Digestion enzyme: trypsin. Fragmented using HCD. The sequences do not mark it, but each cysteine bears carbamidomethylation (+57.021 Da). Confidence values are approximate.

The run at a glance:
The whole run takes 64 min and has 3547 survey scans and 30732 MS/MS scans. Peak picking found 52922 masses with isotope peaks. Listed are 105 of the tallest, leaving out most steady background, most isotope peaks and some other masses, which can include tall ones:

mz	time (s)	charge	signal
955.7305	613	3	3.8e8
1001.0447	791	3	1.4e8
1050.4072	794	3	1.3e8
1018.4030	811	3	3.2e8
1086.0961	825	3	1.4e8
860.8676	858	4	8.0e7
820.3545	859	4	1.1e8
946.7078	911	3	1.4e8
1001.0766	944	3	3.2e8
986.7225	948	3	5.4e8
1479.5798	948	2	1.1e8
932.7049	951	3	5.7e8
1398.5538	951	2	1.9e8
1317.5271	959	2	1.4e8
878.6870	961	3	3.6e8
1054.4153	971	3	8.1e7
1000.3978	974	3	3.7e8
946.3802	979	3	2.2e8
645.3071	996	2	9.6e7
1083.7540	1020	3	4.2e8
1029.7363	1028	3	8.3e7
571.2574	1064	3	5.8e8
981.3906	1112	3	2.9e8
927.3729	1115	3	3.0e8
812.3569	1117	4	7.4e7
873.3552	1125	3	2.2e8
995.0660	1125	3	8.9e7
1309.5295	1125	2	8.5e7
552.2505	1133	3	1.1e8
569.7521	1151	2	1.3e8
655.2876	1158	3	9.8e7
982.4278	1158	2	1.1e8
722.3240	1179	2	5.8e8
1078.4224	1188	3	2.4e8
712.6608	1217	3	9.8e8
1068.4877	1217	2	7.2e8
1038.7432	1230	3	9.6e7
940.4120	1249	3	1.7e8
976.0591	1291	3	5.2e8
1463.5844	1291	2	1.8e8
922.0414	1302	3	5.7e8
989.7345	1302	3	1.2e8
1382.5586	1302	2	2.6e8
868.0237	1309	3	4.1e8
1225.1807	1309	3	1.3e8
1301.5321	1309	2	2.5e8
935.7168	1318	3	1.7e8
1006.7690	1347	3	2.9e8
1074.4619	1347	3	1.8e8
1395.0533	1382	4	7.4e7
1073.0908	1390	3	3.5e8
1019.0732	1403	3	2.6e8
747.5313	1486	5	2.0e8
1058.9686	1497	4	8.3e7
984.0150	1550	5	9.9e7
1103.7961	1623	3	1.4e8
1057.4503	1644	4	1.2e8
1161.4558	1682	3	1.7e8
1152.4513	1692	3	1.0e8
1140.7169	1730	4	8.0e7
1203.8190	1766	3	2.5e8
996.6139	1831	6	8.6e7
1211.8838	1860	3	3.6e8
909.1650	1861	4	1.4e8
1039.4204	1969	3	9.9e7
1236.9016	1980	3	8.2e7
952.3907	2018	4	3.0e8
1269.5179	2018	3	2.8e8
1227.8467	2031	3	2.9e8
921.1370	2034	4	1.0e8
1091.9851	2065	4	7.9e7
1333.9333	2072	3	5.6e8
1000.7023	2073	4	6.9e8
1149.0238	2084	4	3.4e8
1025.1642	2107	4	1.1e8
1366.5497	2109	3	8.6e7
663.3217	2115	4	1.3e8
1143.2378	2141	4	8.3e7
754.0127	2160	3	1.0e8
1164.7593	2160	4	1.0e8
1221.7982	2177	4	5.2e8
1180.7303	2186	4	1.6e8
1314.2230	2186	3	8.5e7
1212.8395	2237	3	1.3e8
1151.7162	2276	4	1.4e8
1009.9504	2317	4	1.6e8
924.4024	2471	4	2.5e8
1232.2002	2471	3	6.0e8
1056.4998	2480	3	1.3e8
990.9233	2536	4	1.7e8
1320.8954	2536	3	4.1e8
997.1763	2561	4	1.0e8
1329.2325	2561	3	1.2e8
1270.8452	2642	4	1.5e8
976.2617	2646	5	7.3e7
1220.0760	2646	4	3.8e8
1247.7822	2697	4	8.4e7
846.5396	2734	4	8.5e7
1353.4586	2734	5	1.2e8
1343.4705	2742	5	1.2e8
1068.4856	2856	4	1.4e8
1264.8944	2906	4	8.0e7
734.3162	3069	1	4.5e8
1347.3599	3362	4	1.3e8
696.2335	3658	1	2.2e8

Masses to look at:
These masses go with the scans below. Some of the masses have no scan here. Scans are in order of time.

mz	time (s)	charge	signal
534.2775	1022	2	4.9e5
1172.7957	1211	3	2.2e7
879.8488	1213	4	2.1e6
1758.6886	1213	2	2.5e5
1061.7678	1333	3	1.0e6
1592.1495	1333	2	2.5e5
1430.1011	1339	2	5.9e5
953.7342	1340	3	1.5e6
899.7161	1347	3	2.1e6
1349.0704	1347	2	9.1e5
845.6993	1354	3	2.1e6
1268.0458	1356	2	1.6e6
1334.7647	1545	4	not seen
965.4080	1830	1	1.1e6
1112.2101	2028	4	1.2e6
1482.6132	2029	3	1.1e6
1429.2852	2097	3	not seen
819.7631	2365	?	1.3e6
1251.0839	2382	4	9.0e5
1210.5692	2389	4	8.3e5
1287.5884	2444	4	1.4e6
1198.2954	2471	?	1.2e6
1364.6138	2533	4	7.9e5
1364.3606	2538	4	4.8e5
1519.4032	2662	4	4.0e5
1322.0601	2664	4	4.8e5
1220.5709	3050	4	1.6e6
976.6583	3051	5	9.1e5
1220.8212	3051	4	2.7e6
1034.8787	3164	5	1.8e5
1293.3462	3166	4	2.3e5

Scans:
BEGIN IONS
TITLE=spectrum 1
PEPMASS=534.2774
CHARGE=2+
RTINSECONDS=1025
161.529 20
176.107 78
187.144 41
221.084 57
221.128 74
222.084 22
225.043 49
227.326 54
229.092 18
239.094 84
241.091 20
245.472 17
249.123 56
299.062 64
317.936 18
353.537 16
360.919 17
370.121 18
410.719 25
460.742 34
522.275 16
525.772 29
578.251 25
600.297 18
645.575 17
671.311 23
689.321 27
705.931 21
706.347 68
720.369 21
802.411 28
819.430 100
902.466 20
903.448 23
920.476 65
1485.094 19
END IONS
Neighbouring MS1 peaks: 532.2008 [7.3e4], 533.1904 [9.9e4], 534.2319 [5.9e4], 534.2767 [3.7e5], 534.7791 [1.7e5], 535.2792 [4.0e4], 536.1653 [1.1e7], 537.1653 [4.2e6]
Fragment assignments:
mz,ion
221.128,a2
249.123,b2
460.742,y8^2
689.321,y6-17
706.347,y6
720.369,b6
802.411,y7-17
819.430,y7
902.466,y8-18
920.476,y8
Proposed peptide: FTISRDNSK
Est. probability: 0.85
Alternatives: none close

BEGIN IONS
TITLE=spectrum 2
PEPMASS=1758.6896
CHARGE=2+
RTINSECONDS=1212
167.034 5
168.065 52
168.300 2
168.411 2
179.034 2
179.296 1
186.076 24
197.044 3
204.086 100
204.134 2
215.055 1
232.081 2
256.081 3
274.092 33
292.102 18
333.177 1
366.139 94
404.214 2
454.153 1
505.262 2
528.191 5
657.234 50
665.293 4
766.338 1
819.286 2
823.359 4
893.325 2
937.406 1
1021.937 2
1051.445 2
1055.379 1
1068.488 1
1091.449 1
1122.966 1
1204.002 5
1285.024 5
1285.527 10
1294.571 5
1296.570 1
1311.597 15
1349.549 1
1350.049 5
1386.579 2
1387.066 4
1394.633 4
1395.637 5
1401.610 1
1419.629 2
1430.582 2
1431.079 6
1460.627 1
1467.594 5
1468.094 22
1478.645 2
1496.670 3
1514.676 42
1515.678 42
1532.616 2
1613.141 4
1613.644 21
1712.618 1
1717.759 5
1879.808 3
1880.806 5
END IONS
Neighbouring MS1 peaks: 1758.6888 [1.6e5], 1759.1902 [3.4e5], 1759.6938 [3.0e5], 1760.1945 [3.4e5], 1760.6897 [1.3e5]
Fragment assignments:
mz,ion
168.065,HexNAc-2H2O
186.076,HexNAc-H2O
204.086,HexNAc
204.134,y2
274.092,NeuAc-H2O
292.102,NeuAc
333.177,y3
366.139,HexHexNAc
404.214,y4
505.262,y5
528.191,Hex2HexNAc
657.234,HexHexNAcNeuAc
665.293,y6
766.338,y7
823.359,y8
937.406,y9
1051.445,y10
1091.449,b10-17
1311.597,Y0
1514.676,Y1
1515.678,Y1 M+1
1717.759,Y2
1879.808,Y3
1880.806,Y3 M+1
Proposed peptide: FLNN[Glycan:HexNAc4Hex5NeuAc2]GTCTAEGK
Est. probability: 0.90
Alternatives: none close

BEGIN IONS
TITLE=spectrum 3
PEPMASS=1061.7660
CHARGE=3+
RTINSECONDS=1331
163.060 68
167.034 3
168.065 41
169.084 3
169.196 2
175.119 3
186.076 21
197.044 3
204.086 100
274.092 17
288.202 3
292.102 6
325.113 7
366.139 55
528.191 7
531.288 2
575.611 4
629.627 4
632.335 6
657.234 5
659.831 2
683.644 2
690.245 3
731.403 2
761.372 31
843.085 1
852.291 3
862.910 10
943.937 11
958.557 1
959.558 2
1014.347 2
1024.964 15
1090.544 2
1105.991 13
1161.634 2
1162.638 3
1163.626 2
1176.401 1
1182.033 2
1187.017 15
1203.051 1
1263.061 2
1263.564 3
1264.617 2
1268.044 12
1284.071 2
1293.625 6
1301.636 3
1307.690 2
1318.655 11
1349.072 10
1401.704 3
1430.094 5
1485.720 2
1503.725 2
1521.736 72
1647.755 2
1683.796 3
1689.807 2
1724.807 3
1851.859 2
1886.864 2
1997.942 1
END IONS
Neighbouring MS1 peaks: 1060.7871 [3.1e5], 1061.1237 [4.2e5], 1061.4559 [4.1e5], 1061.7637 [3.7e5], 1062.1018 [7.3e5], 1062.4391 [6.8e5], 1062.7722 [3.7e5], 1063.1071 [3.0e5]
Fragment assignments:
mz,ion
168.065,HexNAc-2H2O
175.119,y1
186.076,HexNAc-H2O
204.086,HexNAc
288.202,y2
366.139,HexHexNAc
528.191,Hex2HexNAc
531.288,y4
575.611,Y2^3
629.627,Y3^3
632.335,y5
659.831,Y0^2
683.644,Y4^3
731.403,y6
761.372,Y1^2
862.910,Y2^2
943.937,Y3^2
1024.964,Y4^2
1090.544,y10
1105.991,Y5^2
1318.655,Y0
1521.736,Y1
1724.807,Y2
1886.864,Y3
Proposed peptide: IDSTGNVTNELR carrying about 1865 Da of N-glycan of unsettled composition
Est. probability: 0.90
Alternatives: none close

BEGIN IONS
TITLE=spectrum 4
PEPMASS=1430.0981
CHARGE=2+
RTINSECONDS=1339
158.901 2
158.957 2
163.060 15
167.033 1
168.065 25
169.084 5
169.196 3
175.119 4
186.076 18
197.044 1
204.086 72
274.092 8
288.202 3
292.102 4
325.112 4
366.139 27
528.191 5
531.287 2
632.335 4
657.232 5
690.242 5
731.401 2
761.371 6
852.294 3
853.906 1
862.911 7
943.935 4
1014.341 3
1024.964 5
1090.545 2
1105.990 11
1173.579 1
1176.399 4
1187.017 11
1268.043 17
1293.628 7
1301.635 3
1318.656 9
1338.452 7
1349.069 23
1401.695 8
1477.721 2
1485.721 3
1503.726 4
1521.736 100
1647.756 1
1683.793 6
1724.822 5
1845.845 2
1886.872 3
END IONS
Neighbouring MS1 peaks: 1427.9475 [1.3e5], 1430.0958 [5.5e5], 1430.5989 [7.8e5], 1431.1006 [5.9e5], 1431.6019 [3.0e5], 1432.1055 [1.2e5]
Fragment assignments:
mz,ion
168.065,HexNAc-2H2O
175.119,y1
186.076,HexNAc-H2O
204.086,HexNAc
288.202,y2
366.139,HexHexNAc
528.191,Hex2HexNAc
531.287,y4
632.335,y5
731.401,y6
761.371,Y1^2
862.911,Y2^2
943.935,Y3^2
1024.964,Y4^2
1090.545,y10
1105.990,Y5^2
1318.656,Y0
1521.736,Y1
1724.822,Y2
1886.872,Y3
Proposed peptide: IDSTGNVTNELR plus an N-glycan near 1541 Da; its composition is open
Est. probability: 0.90
Alternatives: none close

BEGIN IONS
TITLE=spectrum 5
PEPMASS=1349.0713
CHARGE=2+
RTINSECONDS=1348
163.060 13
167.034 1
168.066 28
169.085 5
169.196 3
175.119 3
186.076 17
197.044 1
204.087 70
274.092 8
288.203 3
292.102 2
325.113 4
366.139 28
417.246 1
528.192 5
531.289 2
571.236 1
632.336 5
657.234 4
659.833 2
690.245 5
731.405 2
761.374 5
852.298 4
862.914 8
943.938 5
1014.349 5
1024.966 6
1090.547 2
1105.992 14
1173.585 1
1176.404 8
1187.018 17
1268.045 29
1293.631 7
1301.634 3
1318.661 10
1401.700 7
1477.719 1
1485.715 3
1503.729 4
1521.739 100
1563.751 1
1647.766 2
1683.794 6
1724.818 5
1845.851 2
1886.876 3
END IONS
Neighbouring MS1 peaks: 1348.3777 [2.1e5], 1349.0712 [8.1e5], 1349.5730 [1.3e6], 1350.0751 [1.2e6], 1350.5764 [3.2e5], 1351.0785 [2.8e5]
Fragment assignments:
mz,ion
168.066,HexNAc-2H2O
175.119,y1
186.076,HexNAc-H2O
204.087,HexNAc
288.203,y2
366.139,HexHexNAc
417.246,y3
528.192,Hex2HexNAc
531.289,y4
571.236,b6-17
632.336,y5
659.833,Y0^2
731.405,y6
761.374,Y1^2
862.914,Y2^2
943.938,Y3^2
1024.966,Y4^2
1090.547,y10
1105.992,Y5^2
1318.661,Y0
1521.739,Y1
1724.818,Y2
1886.876,Y3
Proposed peptide: IDSTGNVTNELR carrying about 1378 Da of N-glycan of unsettled composition
Est. probability: 0.90
Alternatives: none close

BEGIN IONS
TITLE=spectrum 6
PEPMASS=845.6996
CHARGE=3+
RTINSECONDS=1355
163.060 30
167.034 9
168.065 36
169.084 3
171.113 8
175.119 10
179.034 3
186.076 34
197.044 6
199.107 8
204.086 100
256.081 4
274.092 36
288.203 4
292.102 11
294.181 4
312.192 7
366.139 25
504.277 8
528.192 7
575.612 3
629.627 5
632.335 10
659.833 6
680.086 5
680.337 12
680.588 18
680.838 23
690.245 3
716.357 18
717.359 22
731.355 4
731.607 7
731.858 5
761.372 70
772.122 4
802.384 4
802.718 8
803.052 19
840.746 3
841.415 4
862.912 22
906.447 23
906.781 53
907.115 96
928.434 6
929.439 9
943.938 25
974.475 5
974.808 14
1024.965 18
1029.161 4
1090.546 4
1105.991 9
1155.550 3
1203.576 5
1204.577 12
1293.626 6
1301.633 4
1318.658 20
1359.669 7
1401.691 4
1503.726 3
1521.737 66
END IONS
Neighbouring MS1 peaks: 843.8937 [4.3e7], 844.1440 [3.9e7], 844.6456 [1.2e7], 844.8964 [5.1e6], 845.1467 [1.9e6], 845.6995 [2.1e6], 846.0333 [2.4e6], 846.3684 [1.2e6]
Fragment assignments:
mz,ion
168.065,HexNAc-2H2O
175.119,y1
186.076,HexNAc-H2O
204.086,HexNAc
288.203,y2
366.139,HexHexNAc
528.192,Hex2HexNAc
575.612,Y2^3
629.627,Y3^3
632.335,y5
659.833,Y0^2
761.372,Y1^2
862.912,Y2^2
943.938,Y3^2
1024.965,Y4^2
1090.546,y10
1105.991,Y5^2
1318.658,Y0
1521.737,Y1
Proposed peptide: IDSTGNVTNELR plus an N-glycan near 1216 Da; its composition is open
Est. probability: 0.90
Alternatives: none close

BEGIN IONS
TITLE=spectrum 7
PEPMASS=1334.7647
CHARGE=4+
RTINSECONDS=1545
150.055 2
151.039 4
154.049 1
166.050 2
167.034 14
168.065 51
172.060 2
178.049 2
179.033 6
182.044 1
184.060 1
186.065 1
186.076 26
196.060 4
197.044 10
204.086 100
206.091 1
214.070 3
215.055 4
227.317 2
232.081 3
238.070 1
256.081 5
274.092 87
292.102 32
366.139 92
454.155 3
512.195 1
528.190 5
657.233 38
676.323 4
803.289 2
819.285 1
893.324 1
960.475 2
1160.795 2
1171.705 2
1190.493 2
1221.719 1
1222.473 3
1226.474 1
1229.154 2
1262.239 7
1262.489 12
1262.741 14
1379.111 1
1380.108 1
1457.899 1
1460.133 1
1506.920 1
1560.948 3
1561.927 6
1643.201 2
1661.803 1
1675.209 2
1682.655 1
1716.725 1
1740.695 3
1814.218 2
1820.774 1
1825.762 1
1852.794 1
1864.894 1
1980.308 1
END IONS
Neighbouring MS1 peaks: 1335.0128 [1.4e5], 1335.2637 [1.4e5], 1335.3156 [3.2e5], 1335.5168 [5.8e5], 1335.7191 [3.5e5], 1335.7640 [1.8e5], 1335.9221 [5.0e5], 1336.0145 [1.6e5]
Fragment assignments: no assignments
Proposed peptide: unidentified

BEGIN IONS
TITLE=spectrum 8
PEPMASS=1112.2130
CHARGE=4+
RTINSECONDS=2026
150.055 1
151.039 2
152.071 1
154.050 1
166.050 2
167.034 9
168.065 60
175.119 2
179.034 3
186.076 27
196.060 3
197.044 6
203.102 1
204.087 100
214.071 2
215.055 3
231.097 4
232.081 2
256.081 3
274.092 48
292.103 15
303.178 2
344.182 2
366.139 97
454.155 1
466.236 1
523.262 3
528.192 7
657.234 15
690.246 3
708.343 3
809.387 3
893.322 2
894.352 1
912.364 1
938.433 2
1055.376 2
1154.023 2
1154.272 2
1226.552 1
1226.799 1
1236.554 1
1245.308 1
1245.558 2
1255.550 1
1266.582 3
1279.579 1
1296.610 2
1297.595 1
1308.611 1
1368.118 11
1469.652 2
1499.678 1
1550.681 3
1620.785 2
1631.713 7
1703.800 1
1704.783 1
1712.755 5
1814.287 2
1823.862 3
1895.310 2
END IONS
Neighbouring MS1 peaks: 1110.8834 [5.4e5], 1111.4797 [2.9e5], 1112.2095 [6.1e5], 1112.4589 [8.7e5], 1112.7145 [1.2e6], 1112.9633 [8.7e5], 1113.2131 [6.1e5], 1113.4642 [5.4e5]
Fragment assignments:
mz,ion
168.065,HexNAc-2H2O
175.119,y1
186.076,HexNAc-H2O
203.102,a2
204.087,HexNAc
231.097,b2
274.092,NeuAc-H2O
292.103,NeuAc
303.178,y2
344.182,b3
366.139,HexHexNAc
466.236,y3
523.262,y4
528.192,Hex2HexNAc
657.234,HexHexNAcNeuAc
708.343,y6
809.387,y7
938.433,y8
1236.554,b12
1266.582,Y0^2
1279.579,y11-17
1296.610,y11
1368.118,Y1^2
1469.652,Y2^2
1550.681,Y3^2
1620.785,y15
1631.713,Y4^2
Proposed peptide: TELFSSSCPGGIMLN[Glycan:HexNAc4Hex5NeuAc1]ETGQGYQR
Est. probability: 0.90
Alternatives: none close

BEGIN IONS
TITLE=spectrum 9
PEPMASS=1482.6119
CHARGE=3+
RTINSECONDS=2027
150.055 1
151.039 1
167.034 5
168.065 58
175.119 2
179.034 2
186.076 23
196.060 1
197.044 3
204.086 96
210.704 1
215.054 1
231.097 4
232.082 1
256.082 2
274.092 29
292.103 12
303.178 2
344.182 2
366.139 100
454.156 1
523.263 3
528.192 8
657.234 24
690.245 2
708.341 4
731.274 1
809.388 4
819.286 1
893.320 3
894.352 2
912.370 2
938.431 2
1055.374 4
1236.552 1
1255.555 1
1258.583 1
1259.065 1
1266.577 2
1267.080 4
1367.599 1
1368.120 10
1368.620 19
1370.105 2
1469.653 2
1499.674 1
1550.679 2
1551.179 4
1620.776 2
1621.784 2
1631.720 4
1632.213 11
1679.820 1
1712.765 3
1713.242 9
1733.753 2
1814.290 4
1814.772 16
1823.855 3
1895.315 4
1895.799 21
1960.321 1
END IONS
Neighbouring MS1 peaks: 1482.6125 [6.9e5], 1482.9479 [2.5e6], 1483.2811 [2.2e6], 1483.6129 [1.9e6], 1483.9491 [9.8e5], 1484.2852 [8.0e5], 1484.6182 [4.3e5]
Fragment assignments:
mz,ion
168.065,HexNAc-2H2O
175.119,y1
186.076,HexNAc-H2O
204.086,HexNAc
231.097,b2
274.092,NeuAc-H2O
292.103,NeuAc
303.178,y2
344.182,b3
366.139,HexHexNAc
523.263,y4
528.192,Hex2HexNAc
657.234,HexHexNAcNeuAc
708.341,y6
809.388,y7
912.370,b8
938.431,y8
1236.552,b12
1266.577,Y0^2
1267.080,Y0^2 M+1
1367.599,b13
1368.120,Y1^2
1368.620,Y1^2 M+1
1469.653,Y2^2
1550.679,Y3^2
1551.179,Y3^2 M+1
1620.776,y15
1621.784,y15 M+1
1631.720,Y4^2
1632.213,Y4^2 M+1
Proposed peptide: TELFSSSCPGGIMLN[Glycan:HexNAc4Hex5NeuAc1]ETGQGYQR
Est. probability: 0.90
Alternatives: none close

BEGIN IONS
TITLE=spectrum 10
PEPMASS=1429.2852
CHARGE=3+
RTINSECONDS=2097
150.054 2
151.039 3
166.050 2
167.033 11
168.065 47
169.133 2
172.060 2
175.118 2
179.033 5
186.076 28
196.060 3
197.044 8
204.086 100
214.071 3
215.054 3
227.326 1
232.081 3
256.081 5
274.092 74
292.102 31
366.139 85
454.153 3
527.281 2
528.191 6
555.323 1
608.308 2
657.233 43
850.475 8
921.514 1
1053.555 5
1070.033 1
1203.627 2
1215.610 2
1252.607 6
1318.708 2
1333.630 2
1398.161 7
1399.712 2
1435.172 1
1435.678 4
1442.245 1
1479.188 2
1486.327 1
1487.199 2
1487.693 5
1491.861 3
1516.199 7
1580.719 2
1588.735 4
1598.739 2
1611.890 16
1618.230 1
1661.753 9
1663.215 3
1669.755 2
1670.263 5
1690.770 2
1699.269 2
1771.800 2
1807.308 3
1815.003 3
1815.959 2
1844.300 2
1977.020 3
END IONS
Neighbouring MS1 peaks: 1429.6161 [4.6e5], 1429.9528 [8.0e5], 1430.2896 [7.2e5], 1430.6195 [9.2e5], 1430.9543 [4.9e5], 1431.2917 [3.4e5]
Fragment assignments: no assignments
Proposed peptide: unidentified

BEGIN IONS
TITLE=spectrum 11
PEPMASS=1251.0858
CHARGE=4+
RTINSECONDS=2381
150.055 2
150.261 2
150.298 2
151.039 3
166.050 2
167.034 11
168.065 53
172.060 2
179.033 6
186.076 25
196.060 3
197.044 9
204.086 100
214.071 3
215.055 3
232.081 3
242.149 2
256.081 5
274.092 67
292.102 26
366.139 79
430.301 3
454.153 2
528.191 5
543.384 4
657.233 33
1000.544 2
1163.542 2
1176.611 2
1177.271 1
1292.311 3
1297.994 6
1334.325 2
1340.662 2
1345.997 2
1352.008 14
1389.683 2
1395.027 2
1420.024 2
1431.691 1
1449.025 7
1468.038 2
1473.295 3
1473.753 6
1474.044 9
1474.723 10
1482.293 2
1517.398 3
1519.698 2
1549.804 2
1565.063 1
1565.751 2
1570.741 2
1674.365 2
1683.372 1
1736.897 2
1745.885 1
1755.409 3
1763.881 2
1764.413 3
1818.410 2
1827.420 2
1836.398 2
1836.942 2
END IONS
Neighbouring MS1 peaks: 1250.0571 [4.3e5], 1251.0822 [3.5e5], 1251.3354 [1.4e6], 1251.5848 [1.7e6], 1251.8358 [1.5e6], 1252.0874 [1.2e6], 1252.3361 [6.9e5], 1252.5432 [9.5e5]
Fragment assignments: no assignments
Proposed peptide: no peptide assigned

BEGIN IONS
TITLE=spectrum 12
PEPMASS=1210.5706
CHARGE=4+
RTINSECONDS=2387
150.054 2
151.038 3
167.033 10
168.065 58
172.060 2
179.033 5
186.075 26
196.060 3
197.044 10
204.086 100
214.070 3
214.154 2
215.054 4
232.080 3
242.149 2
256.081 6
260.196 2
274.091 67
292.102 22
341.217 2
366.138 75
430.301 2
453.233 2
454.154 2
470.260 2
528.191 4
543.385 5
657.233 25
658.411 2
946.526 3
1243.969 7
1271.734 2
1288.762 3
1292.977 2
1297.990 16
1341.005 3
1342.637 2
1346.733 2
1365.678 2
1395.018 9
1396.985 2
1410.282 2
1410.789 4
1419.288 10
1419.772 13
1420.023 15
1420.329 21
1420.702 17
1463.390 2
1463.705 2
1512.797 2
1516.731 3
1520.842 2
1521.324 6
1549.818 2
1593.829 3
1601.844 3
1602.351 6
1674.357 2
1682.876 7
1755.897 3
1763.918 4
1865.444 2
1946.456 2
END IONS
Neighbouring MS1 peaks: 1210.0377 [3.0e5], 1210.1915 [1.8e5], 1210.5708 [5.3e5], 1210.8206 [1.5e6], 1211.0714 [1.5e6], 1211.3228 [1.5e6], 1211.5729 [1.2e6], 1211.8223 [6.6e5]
Fragment assignments:
mz,ion
168.065,HexNAc-2H2O
186.075,HexNAc-H2O
204.086,HexNAc
214.154,a2
242.149,b2
260.196,y2
274.091,NeuAc-H2O
292.102,NeuAc
341.217,b3
366.138,HexHexNAc
430.301,y4
453.233,b4-17
470.260,b4
528.191,Hex2HexNAc
543.385,y5
657.233,HexHexNAcNeuAc
658.411,y6
946.526,Y1^3
1271.734,b11-17
1288.762,b11
1346.733,y12
1419.288,Y1^2
1601.844,Y3^2
1602.351,Y3^2 M+1
1682.876,Y4^2
Proposed peptide: QLVEIEKVVLHPN[Glycan:HexNAc4Hex5NeuAc2]YSQVDIGLIK
Est. probability: 0.90
Alternatives: none close

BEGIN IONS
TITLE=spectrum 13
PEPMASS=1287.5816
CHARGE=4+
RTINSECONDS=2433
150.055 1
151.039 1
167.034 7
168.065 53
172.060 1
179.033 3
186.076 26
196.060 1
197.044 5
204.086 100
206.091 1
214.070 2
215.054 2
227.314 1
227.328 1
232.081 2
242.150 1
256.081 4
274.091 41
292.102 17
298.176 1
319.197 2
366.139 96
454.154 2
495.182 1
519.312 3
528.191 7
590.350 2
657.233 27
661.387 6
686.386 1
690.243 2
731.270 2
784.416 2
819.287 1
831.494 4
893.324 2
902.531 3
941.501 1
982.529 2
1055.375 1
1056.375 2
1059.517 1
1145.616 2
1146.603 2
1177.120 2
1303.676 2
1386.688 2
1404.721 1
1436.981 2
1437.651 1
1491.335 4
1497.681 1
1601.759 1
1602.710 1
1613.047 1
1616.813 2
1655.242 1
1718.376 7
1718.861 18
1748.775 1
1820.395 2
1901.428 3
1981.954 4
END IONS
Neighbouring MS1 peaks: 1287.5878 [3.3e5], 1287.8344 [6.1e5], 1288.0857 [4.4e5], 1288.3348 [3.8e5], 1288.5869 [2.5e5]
Fragment assignments:
mz,ion
168.065,HexNAc-2H2O
186.076,HexNAc-H2O
204.086,HexNAc
242.150,b2
274.091,NeuAc-H2O
292.102,NeuAc
298.176,int SPL
319.197,y3
366.139,HexHexNAc
519.312,y5
528.191,Hex2HexNAc
590.350,y6
657.233,HexHexNAcNeuAc
661.387,y7
686.386,b6
831.494,y9
902.531,y10
1145.616,y12
1303.676,y14
1386.688,b13
1404.721,y15
1616.813,Y0^2
1981.954,Y4^2
Proposed peptide: IQSPLFTLDANADIGN[Glycan:HexNAc4Hex5NeuAc1]GTTSANEAGIAASITAK at M+1
Est. probability: 0.90
Alternatives: none close

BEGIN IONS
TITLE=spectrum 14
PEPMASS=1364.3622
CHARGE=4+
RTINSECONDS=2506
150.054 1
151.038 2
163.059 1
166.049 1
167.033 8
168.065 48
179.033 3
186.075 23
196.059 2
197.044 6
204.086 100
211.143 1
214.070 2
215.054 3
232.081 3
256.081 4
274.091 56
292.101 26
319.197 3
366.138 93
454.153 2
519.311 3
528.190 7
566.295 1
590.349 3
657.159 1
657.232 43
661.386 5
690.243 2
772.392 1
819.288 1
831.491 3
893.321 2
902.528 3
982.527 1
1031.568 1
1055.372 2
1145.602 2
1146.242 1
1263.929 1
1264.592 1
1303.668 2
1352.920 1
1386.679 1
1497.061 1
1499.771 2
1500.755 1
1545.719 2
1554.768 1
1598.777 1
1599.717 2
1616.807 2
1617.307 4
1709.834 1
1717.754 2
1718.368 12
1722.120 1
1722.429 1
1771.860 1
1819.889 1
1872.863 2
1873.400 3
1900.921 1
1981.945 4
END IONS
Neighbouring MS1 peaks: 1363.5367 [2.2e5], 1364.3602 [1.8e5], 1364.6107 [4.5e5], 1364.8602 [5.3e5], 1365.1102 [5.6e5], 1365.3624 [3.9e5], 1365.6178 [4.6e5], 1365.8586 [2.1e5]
Fragment assignments:
mz,ion
168.065,HexNAc-2H2O
186.075,HexNAc-H2O
204.086,HexNAc
211.143,int PL
274.091,NeuAc-H2O
292.101,NeuAc
319.197,y3
366.138,HexHexNAc
519.311,y5
528.190,Hex2HexNAc
590.349,y6
657.232,HexHexNAcNeuAc
661.386,y7
831.491,y9
902.528,y10
1031.568,y11
1145.602,y12
1386.679,b13
1499.771,b14
1616.807,Y0^2
1617.307,Y0^2 M+1
1709.834,b17-18
1718.368,Y1^2
1819.889,Y2^2
1900.921,Y3^2
1981.945,Y4^2
Proposed peptide: IQSPLFTLDANADIGNGTTSANEAGIAASITAK, glycosylated (about 2222 Da of glycan, composition uncertain)
Est. probability: 0.90
Alternatives: none close

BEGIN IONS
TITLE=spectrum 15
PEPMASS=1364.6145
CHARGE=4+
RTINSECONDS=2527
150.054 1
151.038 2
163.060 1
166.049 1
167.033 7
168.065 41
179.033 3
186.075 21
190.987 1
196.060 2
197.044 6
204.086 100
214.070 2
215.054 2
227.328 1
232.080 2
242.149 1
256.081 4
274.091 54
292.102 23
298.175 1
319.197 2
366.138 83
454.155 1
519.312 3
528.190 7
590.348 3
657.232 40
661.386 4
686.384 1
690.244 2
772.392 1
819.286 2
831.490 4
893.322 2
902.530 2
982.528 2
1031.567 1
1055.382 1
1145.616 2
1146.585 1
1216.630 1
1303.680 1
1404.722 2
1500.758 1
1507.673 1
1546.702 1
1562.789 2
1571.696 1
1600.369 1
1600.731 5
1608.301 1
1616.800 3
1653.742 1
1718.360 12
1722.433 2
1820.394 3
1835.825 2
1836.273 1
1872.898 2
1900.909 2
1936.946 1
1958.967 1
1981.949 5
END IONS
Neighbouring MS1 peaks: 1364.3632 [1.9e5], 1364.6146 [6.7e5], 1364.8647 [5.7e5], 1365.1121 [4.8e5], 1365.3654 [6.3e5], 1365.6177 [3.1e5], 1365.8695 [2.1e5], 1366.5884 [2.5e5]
Fragment assignments:
mz,ion
168.065,HexNAc-2H2O
186.075,HexNAc-H2O
204.086,HexNAc
242.149,b2
298.175,int SPL
319.197,y3
366.138,HexHexNAc
519.312,y5
528.190,Hex2HexNAc
590.348,y6
661.386,y7
686.384,b6
831.490,y9
902.530,y10
1031.567,y11
1145.616,y12
1303.680,y14
1404.722,y15
1562.789,y17
1616.800,Y0^2
1718.360,Y1^2
1900.909,Y3^2
1981.949,Y4^2
Proposed peptide: IQSPLFTLDANADIGNGTTSANEAGIAASITAK plus an N-glycan near 2223 Da; its composition is open
Est. probability: 0.90
Alternatives: none close

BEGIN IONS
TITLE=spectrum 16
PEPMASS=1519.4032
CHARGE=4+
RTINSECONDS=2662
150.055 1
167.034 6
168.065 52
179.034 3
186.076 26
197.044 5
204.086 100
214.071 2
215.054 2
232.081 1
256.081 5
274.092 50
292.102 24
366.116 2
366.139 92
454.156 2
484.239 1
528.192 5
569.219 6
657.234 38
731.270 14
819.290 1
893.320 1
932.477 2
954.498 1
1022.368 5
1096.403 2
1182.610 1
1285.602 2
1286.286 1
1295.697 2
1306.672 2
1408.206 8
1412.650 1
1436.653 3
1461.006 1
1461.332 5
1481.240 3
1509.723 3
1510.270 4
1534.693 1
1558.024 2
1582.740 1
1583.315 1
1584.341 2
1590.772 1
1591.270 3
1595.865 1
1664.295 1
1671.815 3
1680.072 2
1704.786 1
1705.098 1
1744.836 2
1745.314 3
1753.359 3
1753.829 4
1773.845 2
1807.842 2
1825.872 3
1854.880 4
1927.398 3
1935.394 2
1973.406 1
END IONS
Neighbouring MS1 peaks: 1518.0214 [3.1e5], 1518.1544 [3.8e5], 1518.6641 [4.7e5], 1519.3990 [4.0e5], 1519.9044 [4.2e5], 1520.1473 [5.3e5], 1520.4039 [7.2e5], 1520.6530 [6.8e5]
Fragment assignments: no assignments
Proposed peptide: unidentified

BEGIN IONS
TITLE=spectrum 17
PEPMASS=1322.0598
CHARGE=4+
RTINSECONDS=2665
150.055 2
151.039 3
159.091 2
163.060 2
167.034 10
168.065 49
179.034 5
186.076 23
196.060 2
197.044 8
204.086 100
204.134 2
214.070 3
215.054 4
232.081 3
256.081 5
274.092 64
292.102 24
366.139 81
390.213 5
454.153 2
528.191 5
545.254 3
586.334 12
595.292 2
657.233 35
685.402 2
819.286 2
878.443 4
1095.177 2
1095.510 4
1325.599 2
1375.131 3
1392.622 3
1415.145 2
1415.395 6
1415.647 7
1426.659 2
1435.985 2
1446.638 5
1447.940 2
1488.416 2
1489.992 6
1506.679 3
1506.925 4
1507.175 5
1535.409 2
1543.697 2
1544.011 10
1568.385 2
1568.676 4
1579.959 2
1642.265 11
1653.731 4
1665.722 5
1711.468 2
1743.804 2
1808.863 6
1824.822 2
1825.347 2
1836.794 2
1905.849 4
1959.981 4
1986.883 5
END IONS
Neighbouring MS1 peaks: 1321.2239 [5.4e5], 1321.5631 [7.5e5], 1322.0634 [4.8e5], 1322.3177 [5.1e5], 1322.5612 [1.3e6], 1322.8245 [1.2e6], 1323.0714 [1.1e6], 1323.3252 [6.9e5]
Fragment assignments: no assignments
Proposed peptide: no peptide assigned

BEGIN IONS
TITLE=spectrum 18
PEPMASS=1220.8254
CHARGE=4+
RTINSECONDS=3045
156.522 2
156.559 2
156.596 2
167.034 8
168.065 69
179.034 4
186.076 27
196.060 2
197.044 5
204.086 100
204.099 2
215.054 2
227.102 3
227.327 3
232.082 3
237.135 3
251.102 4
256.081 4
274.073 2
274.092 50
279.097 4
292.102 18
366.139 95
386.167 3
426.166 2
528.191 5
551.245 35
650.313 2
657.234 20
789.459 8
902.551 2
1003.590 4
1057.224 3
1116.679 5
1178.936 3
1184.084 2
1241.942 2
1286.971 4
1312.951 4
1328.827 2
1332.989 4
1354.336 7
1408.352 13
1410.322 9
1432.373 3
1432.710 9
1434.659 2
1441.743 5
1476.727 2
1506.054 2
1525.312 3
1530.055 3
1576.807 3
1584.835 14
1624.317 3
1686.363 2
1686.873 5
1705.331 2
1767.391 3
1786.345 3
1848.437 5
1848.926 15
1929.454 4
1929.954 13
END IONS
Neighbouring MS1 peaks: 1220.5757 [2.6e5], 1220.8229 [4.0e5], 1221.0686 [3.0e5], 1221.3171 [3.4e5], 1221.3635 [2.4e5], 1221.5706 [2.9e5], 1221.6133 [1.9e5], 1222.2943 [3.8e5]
Fragment assignments:
mz,ion
168.065,HexNAc-2H2O
186.076,HexNAc-H2O
204.086,HexNAc
237.135,b2
251.102,int SY
274.092,NeuAc-H2O
292.102,NeuAc
366.139,HexHexNAc
528.191,Hex2HexNAc
657.234,HexHexNAcNeuAc
789.459,y6
902.551,y7
1003.590,y8
1116.679,y9
1328.827,y11
1584.835,Y1^2
1686.363,Y2^2
1686.873,Y2^2 M+1
1767.391,Y3^2
1848.437,Y4^2
1848.926,Y4^2 M+1
1929.454,Y5^2
1929.954,Y5^2 M+1
Proposed peptide: VHN[Glycan:HexNAc4Hex5NeuAc1]GSEILFSYFQDLVITLPFELRK at M+1
Est. probability: 0.90
Alternatives: none close

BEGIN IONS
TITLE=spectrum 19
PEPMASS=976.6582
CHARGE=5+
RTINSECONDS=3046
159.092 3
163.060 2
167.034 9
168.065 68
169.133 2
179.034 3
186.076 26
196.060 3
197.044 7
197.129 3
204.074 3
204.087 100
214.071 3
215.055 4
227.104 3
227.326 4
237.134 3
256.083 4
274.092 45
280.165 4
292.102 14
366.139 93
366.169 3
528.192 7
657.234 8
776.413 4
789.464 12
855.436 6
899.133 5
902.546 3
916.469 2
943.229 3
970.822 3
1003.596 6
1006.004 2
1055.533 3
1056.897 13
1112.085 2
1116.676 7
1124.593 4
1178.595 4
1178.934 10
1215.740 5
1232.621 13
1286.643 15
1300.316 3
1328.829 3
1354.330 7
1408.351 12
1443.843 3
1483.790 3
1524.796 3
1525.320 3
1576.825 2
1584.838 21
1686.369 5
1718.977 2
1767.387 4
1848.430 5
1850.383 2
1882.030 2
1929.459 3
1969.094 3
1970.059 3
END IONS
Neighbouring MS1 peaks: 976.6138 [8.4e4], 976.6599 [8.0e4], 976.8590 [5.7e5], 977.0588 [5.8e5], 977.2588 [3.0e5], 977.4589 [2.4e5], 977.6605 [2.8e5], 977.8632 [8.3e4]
Fragment assignments:
mz,ion
168.065,HexNAc-2H2O
186.076,HexNAc-H2O
204.087,HexNAc
237.134,b2
274.092,NeuAc-H2O
292.102,NeuAc
366.139,HexHexNAc
528.192,Hex2HexNAc
657.234,HexHexNAcNeuAc
789.464,y6
902.546,y7
916.469,b16-18^2
1003.596,y8
1056.897,Y1^3
1116.676,y9
1124.593,Y2^3
1178.595,Y3^3
1178.934,Y3^3 M+1
1215.740,y10
1232.621,Y4^3
1286.643,Y5^3
1328.829,y11
1443.843,y12
1584.838,Y1^2
1686.369,Y2^2
1718.977,y14
1767.387,Y3^2
1848.430,Y4^2
1882.030,y15
1929.459,Y5^2
1969.094,y16
Proposed peptide: VHN[Glycan:HexNAc4Hex5NeuAc1]GSEILFSYFQDLVITLPFELRK
Est. probability: 0.90
Alternatives: none close

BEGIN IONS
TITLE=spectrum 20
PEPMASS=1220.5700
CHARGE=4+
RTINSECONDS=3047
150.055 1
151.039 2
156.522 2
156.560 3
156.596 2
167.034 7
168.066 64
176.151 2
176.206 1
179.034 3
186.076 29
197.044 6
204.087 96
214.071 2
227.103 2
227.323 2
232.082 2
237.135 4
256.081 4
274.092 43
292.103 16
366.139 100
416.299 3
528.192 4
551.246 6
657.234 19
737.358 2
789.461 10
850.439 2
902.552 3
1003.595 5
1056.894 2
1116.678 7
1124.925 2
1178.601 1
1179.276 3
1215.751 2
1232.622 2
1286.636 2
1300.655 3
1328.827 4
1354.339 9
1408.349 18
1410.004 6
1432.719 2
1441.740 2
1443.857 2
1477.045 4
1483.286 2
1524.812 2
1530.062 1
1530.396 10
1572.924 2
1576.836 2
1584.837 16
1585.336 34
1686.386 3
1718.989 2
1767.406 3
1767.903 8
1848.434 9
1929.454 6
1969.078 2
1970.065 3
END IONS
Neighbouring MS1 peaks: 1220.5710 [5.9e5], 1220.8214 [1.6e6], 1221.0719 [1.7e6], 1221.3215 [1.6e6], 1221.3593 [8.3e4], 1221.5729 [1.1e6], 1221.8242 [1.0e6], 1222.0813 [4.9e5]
Fragment assignments:
mz,ion
168.066,HexNAc-2H2O
186.076,HexNAc-H2O
204.087,HexNAc
237.135,b2
274.092,NeuAc-H2O
292.103,NeuAc
366.139,HexHexNAc
416.299,y3
528.192,Hex2HexNAc
657.234,HexHexNAcNeuAc
737.358,b7
789.461,y6
850.439,b8
902.552,y7
1003.595,y8
1056.894,Y1^3
1116.678,y9
1178.601,Y3^3
1215.751,y10
1232.622,Y4^3
1286.636,Y5^3
1328.827,y11
1443.857,y12
1483.286,Y0^2
1584.837,Y1^2
1585.336,Y1^2 M+1
1686.386,Y2^2
1718.989,y14
1767.406,Y3^2
1767.903,Y3^2 M+1
1848.434,Y4^2
1929.454,Y5^2
1969.078,y16
Proposed peptide: VHN[Glycan:HexNAc4Hex5NeuAc1]GSEILFSYFQDLVITLPFELRK
Est. probability: 0.90
Alternatives: none close

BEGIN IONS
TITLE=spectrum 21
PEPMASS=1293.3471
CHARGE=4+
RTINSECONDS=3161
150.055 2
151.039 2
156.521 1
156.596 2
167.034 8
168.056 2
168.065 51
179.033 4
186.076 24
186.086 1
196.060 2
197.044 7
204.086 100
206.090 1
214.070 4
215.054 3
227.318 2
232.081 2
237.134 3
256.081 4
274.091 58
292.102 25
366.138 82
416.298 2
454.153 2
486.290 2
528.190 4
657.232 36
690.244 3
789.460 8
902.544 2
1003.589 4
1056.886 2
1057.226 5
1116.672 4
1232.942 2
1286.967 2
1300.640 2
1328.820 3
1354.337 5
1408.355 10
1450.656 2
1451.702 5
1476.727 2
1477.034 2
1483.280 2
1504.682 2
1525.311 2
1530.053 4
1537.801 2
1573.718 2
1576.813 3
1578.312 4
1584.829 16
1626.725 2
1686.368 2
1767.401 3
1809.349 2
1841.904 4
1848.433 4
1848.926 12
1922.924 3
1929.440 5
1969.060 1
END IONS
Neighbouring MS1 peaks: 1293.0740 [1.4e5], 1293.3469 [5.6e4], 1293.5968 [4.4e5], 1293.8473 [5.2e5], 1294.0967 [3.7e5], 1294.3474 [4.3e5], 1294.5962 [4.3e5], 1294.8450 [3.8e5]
Fragment assignments:
mz,ion
168.065,HexNAc-2H2O
186.076,HexNAc-H2O
204.086,HexNAc
237.134,b2
274.091,NeuAc-H2O
292.102,NeuAc
366.138,HexHexNAc
416.298,y3
528.190,Hex2HexNAc
657.232,HexHexNAcNeuAc
789.460,y6
902.544,y7
1003.589,y8
1056.886,Y1^3
1057.226,Y1^3 M+1
1116.672,y9
1328.820,y11
1483.280,Y0^2
1584.829,Y1^2
1686.368,Y2^2
1767.401,Y3^2
1848.433,Y4^2
1848.926,Y4^2 M+1
1929.440,Y5^2
1969.060,y16
Proposed peptide: VHN[Glycan:HexNAc4Hex5NeuAc2]GSEILFSYFQDLVITLPFELRK
Est. probability: 0.90
Alternatives: none close

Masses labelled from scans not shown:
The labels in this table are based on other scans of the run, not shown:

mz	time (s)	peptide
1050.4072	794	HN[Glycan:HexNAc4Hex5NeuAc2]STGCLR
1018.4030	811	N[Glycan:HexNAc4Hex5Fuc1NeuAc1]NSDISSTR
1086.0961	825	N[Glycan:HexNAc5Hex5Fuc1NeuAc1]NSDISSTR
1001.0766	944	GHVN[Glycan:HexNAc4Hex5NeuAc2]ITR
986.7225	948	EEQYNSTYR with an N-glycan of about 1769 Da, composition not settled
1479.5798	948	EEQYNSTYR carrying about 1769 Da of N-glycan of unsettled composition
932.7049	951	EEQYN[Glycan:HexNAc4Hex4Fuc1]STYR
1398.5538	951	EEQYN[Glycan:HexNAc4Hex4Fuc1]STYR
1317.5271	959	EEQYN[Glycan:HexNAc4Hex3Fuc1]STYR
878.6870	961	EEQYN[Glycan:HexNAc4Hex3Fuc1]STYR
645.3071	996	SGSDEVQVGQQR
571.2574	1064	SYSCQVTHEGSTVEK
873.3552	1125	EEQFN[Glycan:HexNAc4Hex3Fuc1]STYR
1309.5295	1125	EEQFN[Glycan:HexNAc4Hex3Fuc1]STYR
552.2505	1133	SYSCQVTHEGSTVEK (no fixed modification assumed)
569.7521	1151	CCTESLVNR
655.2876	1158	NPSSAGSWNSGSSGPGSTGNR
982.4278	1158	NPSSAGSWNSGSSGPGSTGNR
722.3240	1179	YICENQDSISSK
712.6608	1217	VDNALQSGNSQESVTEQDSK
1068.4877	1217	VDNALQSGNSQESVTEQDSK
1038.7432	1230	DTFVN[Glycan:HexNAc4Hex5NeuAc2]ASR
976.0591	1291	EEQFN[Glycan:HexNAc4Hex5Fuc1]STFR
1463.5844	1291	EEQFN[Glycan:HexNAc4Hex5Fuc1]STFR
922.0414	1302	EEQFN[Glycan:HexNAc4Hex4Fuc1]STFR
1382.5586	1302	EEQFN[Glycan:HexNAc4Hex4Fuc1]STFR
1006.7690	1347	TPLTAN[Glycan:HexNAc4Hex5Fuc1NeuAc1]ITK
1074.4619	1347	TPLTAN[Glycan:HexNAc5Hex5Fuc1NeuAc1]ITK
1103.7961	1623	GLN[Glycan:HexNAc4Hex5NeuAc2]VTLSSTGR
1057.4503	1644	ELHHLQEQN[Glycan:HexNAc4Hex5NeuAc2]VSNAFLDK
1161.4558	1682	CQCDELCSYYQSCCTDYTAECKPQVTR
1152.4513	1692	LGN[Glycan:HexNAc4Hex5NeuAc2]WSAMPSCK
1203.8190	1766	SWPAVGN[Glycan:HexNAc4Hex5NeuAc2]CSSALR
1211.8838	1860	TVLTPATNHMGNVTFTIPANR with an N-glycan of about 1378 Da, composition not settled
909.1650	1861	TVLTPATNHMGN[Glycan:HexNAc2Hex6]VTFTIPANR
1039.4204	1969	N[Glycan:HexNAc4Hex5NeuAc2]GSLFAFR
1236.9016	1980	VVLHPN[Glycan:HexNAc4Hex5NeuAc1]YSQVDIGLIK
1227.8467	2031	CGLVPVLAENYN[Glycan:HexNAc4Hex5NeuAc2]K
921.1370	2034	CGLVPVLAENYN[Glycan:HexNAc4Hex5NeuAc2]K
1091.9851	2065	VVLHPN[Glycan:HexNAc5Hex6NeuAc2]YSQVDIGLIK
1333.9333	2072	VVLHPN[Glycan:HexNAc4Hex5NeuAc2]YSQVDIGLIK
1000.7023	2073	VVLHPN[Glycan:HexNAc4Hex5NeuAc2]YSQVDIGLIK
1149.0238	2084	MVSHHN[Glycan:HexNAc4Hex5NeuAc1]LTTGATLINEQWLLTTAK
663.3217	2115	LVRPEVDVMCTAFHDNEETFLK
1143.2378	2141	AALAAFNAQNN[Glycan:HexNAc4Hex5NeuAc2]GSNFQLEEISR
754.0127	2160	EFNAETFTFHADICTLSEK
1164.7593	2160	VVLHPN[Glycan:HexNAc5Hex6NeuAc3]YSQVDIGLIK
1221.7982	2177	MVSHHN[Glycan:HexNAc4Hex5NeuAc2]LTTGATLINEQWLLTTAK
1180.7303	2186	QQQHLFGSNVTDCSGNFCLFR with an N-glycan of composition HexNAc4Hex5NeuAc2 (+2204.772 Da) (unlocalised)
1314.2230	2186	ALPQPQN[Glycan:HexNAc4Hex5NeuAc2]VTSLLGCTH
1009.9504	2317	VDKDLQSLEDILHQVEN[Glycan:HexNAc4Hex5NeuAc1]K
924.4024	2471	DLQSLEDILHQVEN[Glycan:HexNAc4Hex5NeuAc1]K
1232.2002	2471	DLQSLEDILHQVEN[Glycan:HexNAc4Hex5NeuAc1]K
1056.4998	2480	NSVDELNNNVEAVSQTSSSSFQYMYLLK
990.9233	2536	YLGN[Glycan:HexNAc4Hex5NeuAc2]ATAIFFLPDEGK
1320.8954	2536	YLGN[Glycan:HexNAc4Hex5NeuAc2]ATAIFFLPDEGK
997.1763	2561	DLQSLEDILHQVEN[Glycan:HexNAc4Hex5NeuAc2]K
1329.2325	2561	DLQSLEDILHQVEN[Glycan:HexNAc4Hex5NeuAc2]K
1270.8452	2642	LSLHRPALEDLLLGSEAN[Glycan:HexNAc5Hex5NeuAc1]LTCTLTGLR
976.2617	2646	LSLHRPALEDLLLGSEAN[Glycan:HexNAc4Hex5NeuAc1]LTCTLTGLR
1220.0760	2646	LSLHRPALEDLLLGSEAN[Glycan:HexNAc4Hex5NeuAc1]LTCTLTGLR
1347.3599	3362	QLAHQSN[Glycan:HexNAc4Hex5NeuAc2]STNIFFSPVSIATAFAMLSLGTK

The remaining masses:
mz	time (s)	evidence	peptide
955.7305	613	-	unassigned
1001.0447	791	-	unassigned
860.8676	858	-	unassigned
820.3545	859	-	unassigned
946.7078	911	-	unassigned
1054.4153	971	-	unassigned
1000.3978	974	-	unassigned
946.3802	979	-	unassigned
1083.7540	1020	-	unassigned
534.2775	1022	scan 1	FTISRDNSK
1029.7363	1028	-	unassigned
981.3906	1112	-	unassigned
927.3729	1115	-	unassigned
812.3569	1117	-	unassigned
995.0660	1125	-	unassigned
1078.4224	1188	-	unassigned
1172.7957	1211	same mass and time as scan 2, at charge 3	FLNN[Glycan:HexNAc4Hex5NeuAc2]GTCTAEGK
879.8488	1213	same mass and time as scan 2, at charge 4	FLNN[Glycan:HexNAc4Hex5NeuAc2]GTCTAEGK
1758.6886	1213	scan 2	FLNN[Glycan:HexNAc4Hex5NeuAc2]GTCTAEGK
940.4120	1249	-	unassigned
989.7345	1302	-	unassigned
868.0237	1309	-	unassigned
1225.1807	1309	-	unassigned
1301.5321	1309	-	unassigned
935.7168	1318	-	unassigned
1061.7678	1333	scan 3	IDSTGNVTNELR, glycosylated (about 1865 Da of glycan, composition uncertain)
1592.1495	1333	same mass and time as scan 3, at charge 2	IDSTGNVTNELR carrying about 1865 Da of N-glycan of unsettled composition
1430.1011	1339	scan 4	IDSTGNVTNELR, glycosylated (about 1541 Da of glycan, composition uncertain)
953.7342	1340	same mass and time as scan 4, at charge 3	IDSTGNVTNELR plus an N-glycan near 1541 Da; its composition is open
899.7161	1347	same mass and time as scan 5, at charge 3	IDSTGNVTNELR with an N-glycan of about 1378 Da, composition not settled
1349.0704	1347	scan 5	IDSTGNVTNELR, glycosylated (about 1378 Da of glycan, composition uncertain)
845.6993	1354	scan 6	IDSTGNVTNELR with an N-glycan of about 1216 Da, composition not settled
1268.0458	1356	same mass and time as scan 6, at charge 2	IDSTGNVTNELR carrying about 1216 Da of N-glycan of unsettled composition
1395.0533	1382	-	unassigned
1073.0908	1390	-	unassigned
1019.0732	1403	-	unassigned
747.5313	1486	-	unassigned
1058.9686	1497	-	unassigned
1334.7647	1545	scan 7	unassigned
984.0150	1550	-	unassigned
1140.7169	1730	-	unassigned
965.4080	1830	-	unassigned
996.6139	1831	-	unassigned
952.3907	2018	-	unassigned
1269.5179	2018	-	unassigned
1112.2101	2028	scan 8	TELFSSSCPGGIMLN[Glycan:HexNAc4Hex5NeuAc1]ETGQGYQR
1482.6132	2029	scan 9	TELFSSSCPGGIMLN[Glycan:HexNAc4Hex5NeuAc1]ETGQGYQR
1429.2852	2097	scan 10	unassigned
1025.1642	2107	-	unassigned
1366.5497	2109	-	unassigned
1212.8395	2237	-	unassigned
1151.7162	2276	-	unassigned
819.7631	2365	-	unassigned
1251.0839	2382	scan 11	unassigned
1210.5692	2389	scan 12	QLVEIEKVVLHPN[Glycan:HexNAc4Hex5NeuAc2]YSQVDIGLIK
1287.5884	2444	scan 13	IQSPLFTLDANADIGN[Glycan:HexNAc4Hex5NeuAc1]GTTSANEAGIAASITAK at M+1
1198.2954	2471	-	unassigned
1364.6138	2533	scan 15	IQSPLFTLDANADIGNGTTSANEAGIAASITAK, glycosylated (about 2223 Da of glycan, composition uncertain)
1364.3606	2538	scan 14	IQSPLFTLDANADIGNGTTSANEAGIAASITAK, glycosylated (about 2222 Da of glycan, composition uncertain)
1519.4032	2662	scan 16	unassigned
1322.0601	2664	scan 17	unassigned
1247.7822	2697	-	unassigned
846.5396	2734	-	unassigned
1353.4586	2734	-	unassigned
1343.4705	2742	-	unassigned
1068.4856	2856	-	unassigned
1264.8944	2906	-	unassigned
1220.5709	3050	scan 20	VHN[Glycan:HexNAc4Hex5NeuAc1]GSEILFSYFQDLVITLPFELRK
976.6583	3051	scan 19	VHN[Glycan:HexNAc4Hex5NeuAc1]GSEILFSYFQDLVITLPFELRK
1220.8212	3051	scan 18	VHN[Glycan:HexNAc4Hex5NeuAc1]GSEILFSYFQDLVITLPFELRK at M+1
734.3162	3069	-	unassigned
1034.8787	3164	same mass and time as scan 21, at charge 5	VHN[Glycan:HexNAc4Hex5NeuAc2]GSEILFSYFQDLVITLPFELRK
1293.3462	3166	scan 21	VHN[Glycan:HexNAc4Hex5NeuAc2]GSEILFSYFQDLVITLPFELRK
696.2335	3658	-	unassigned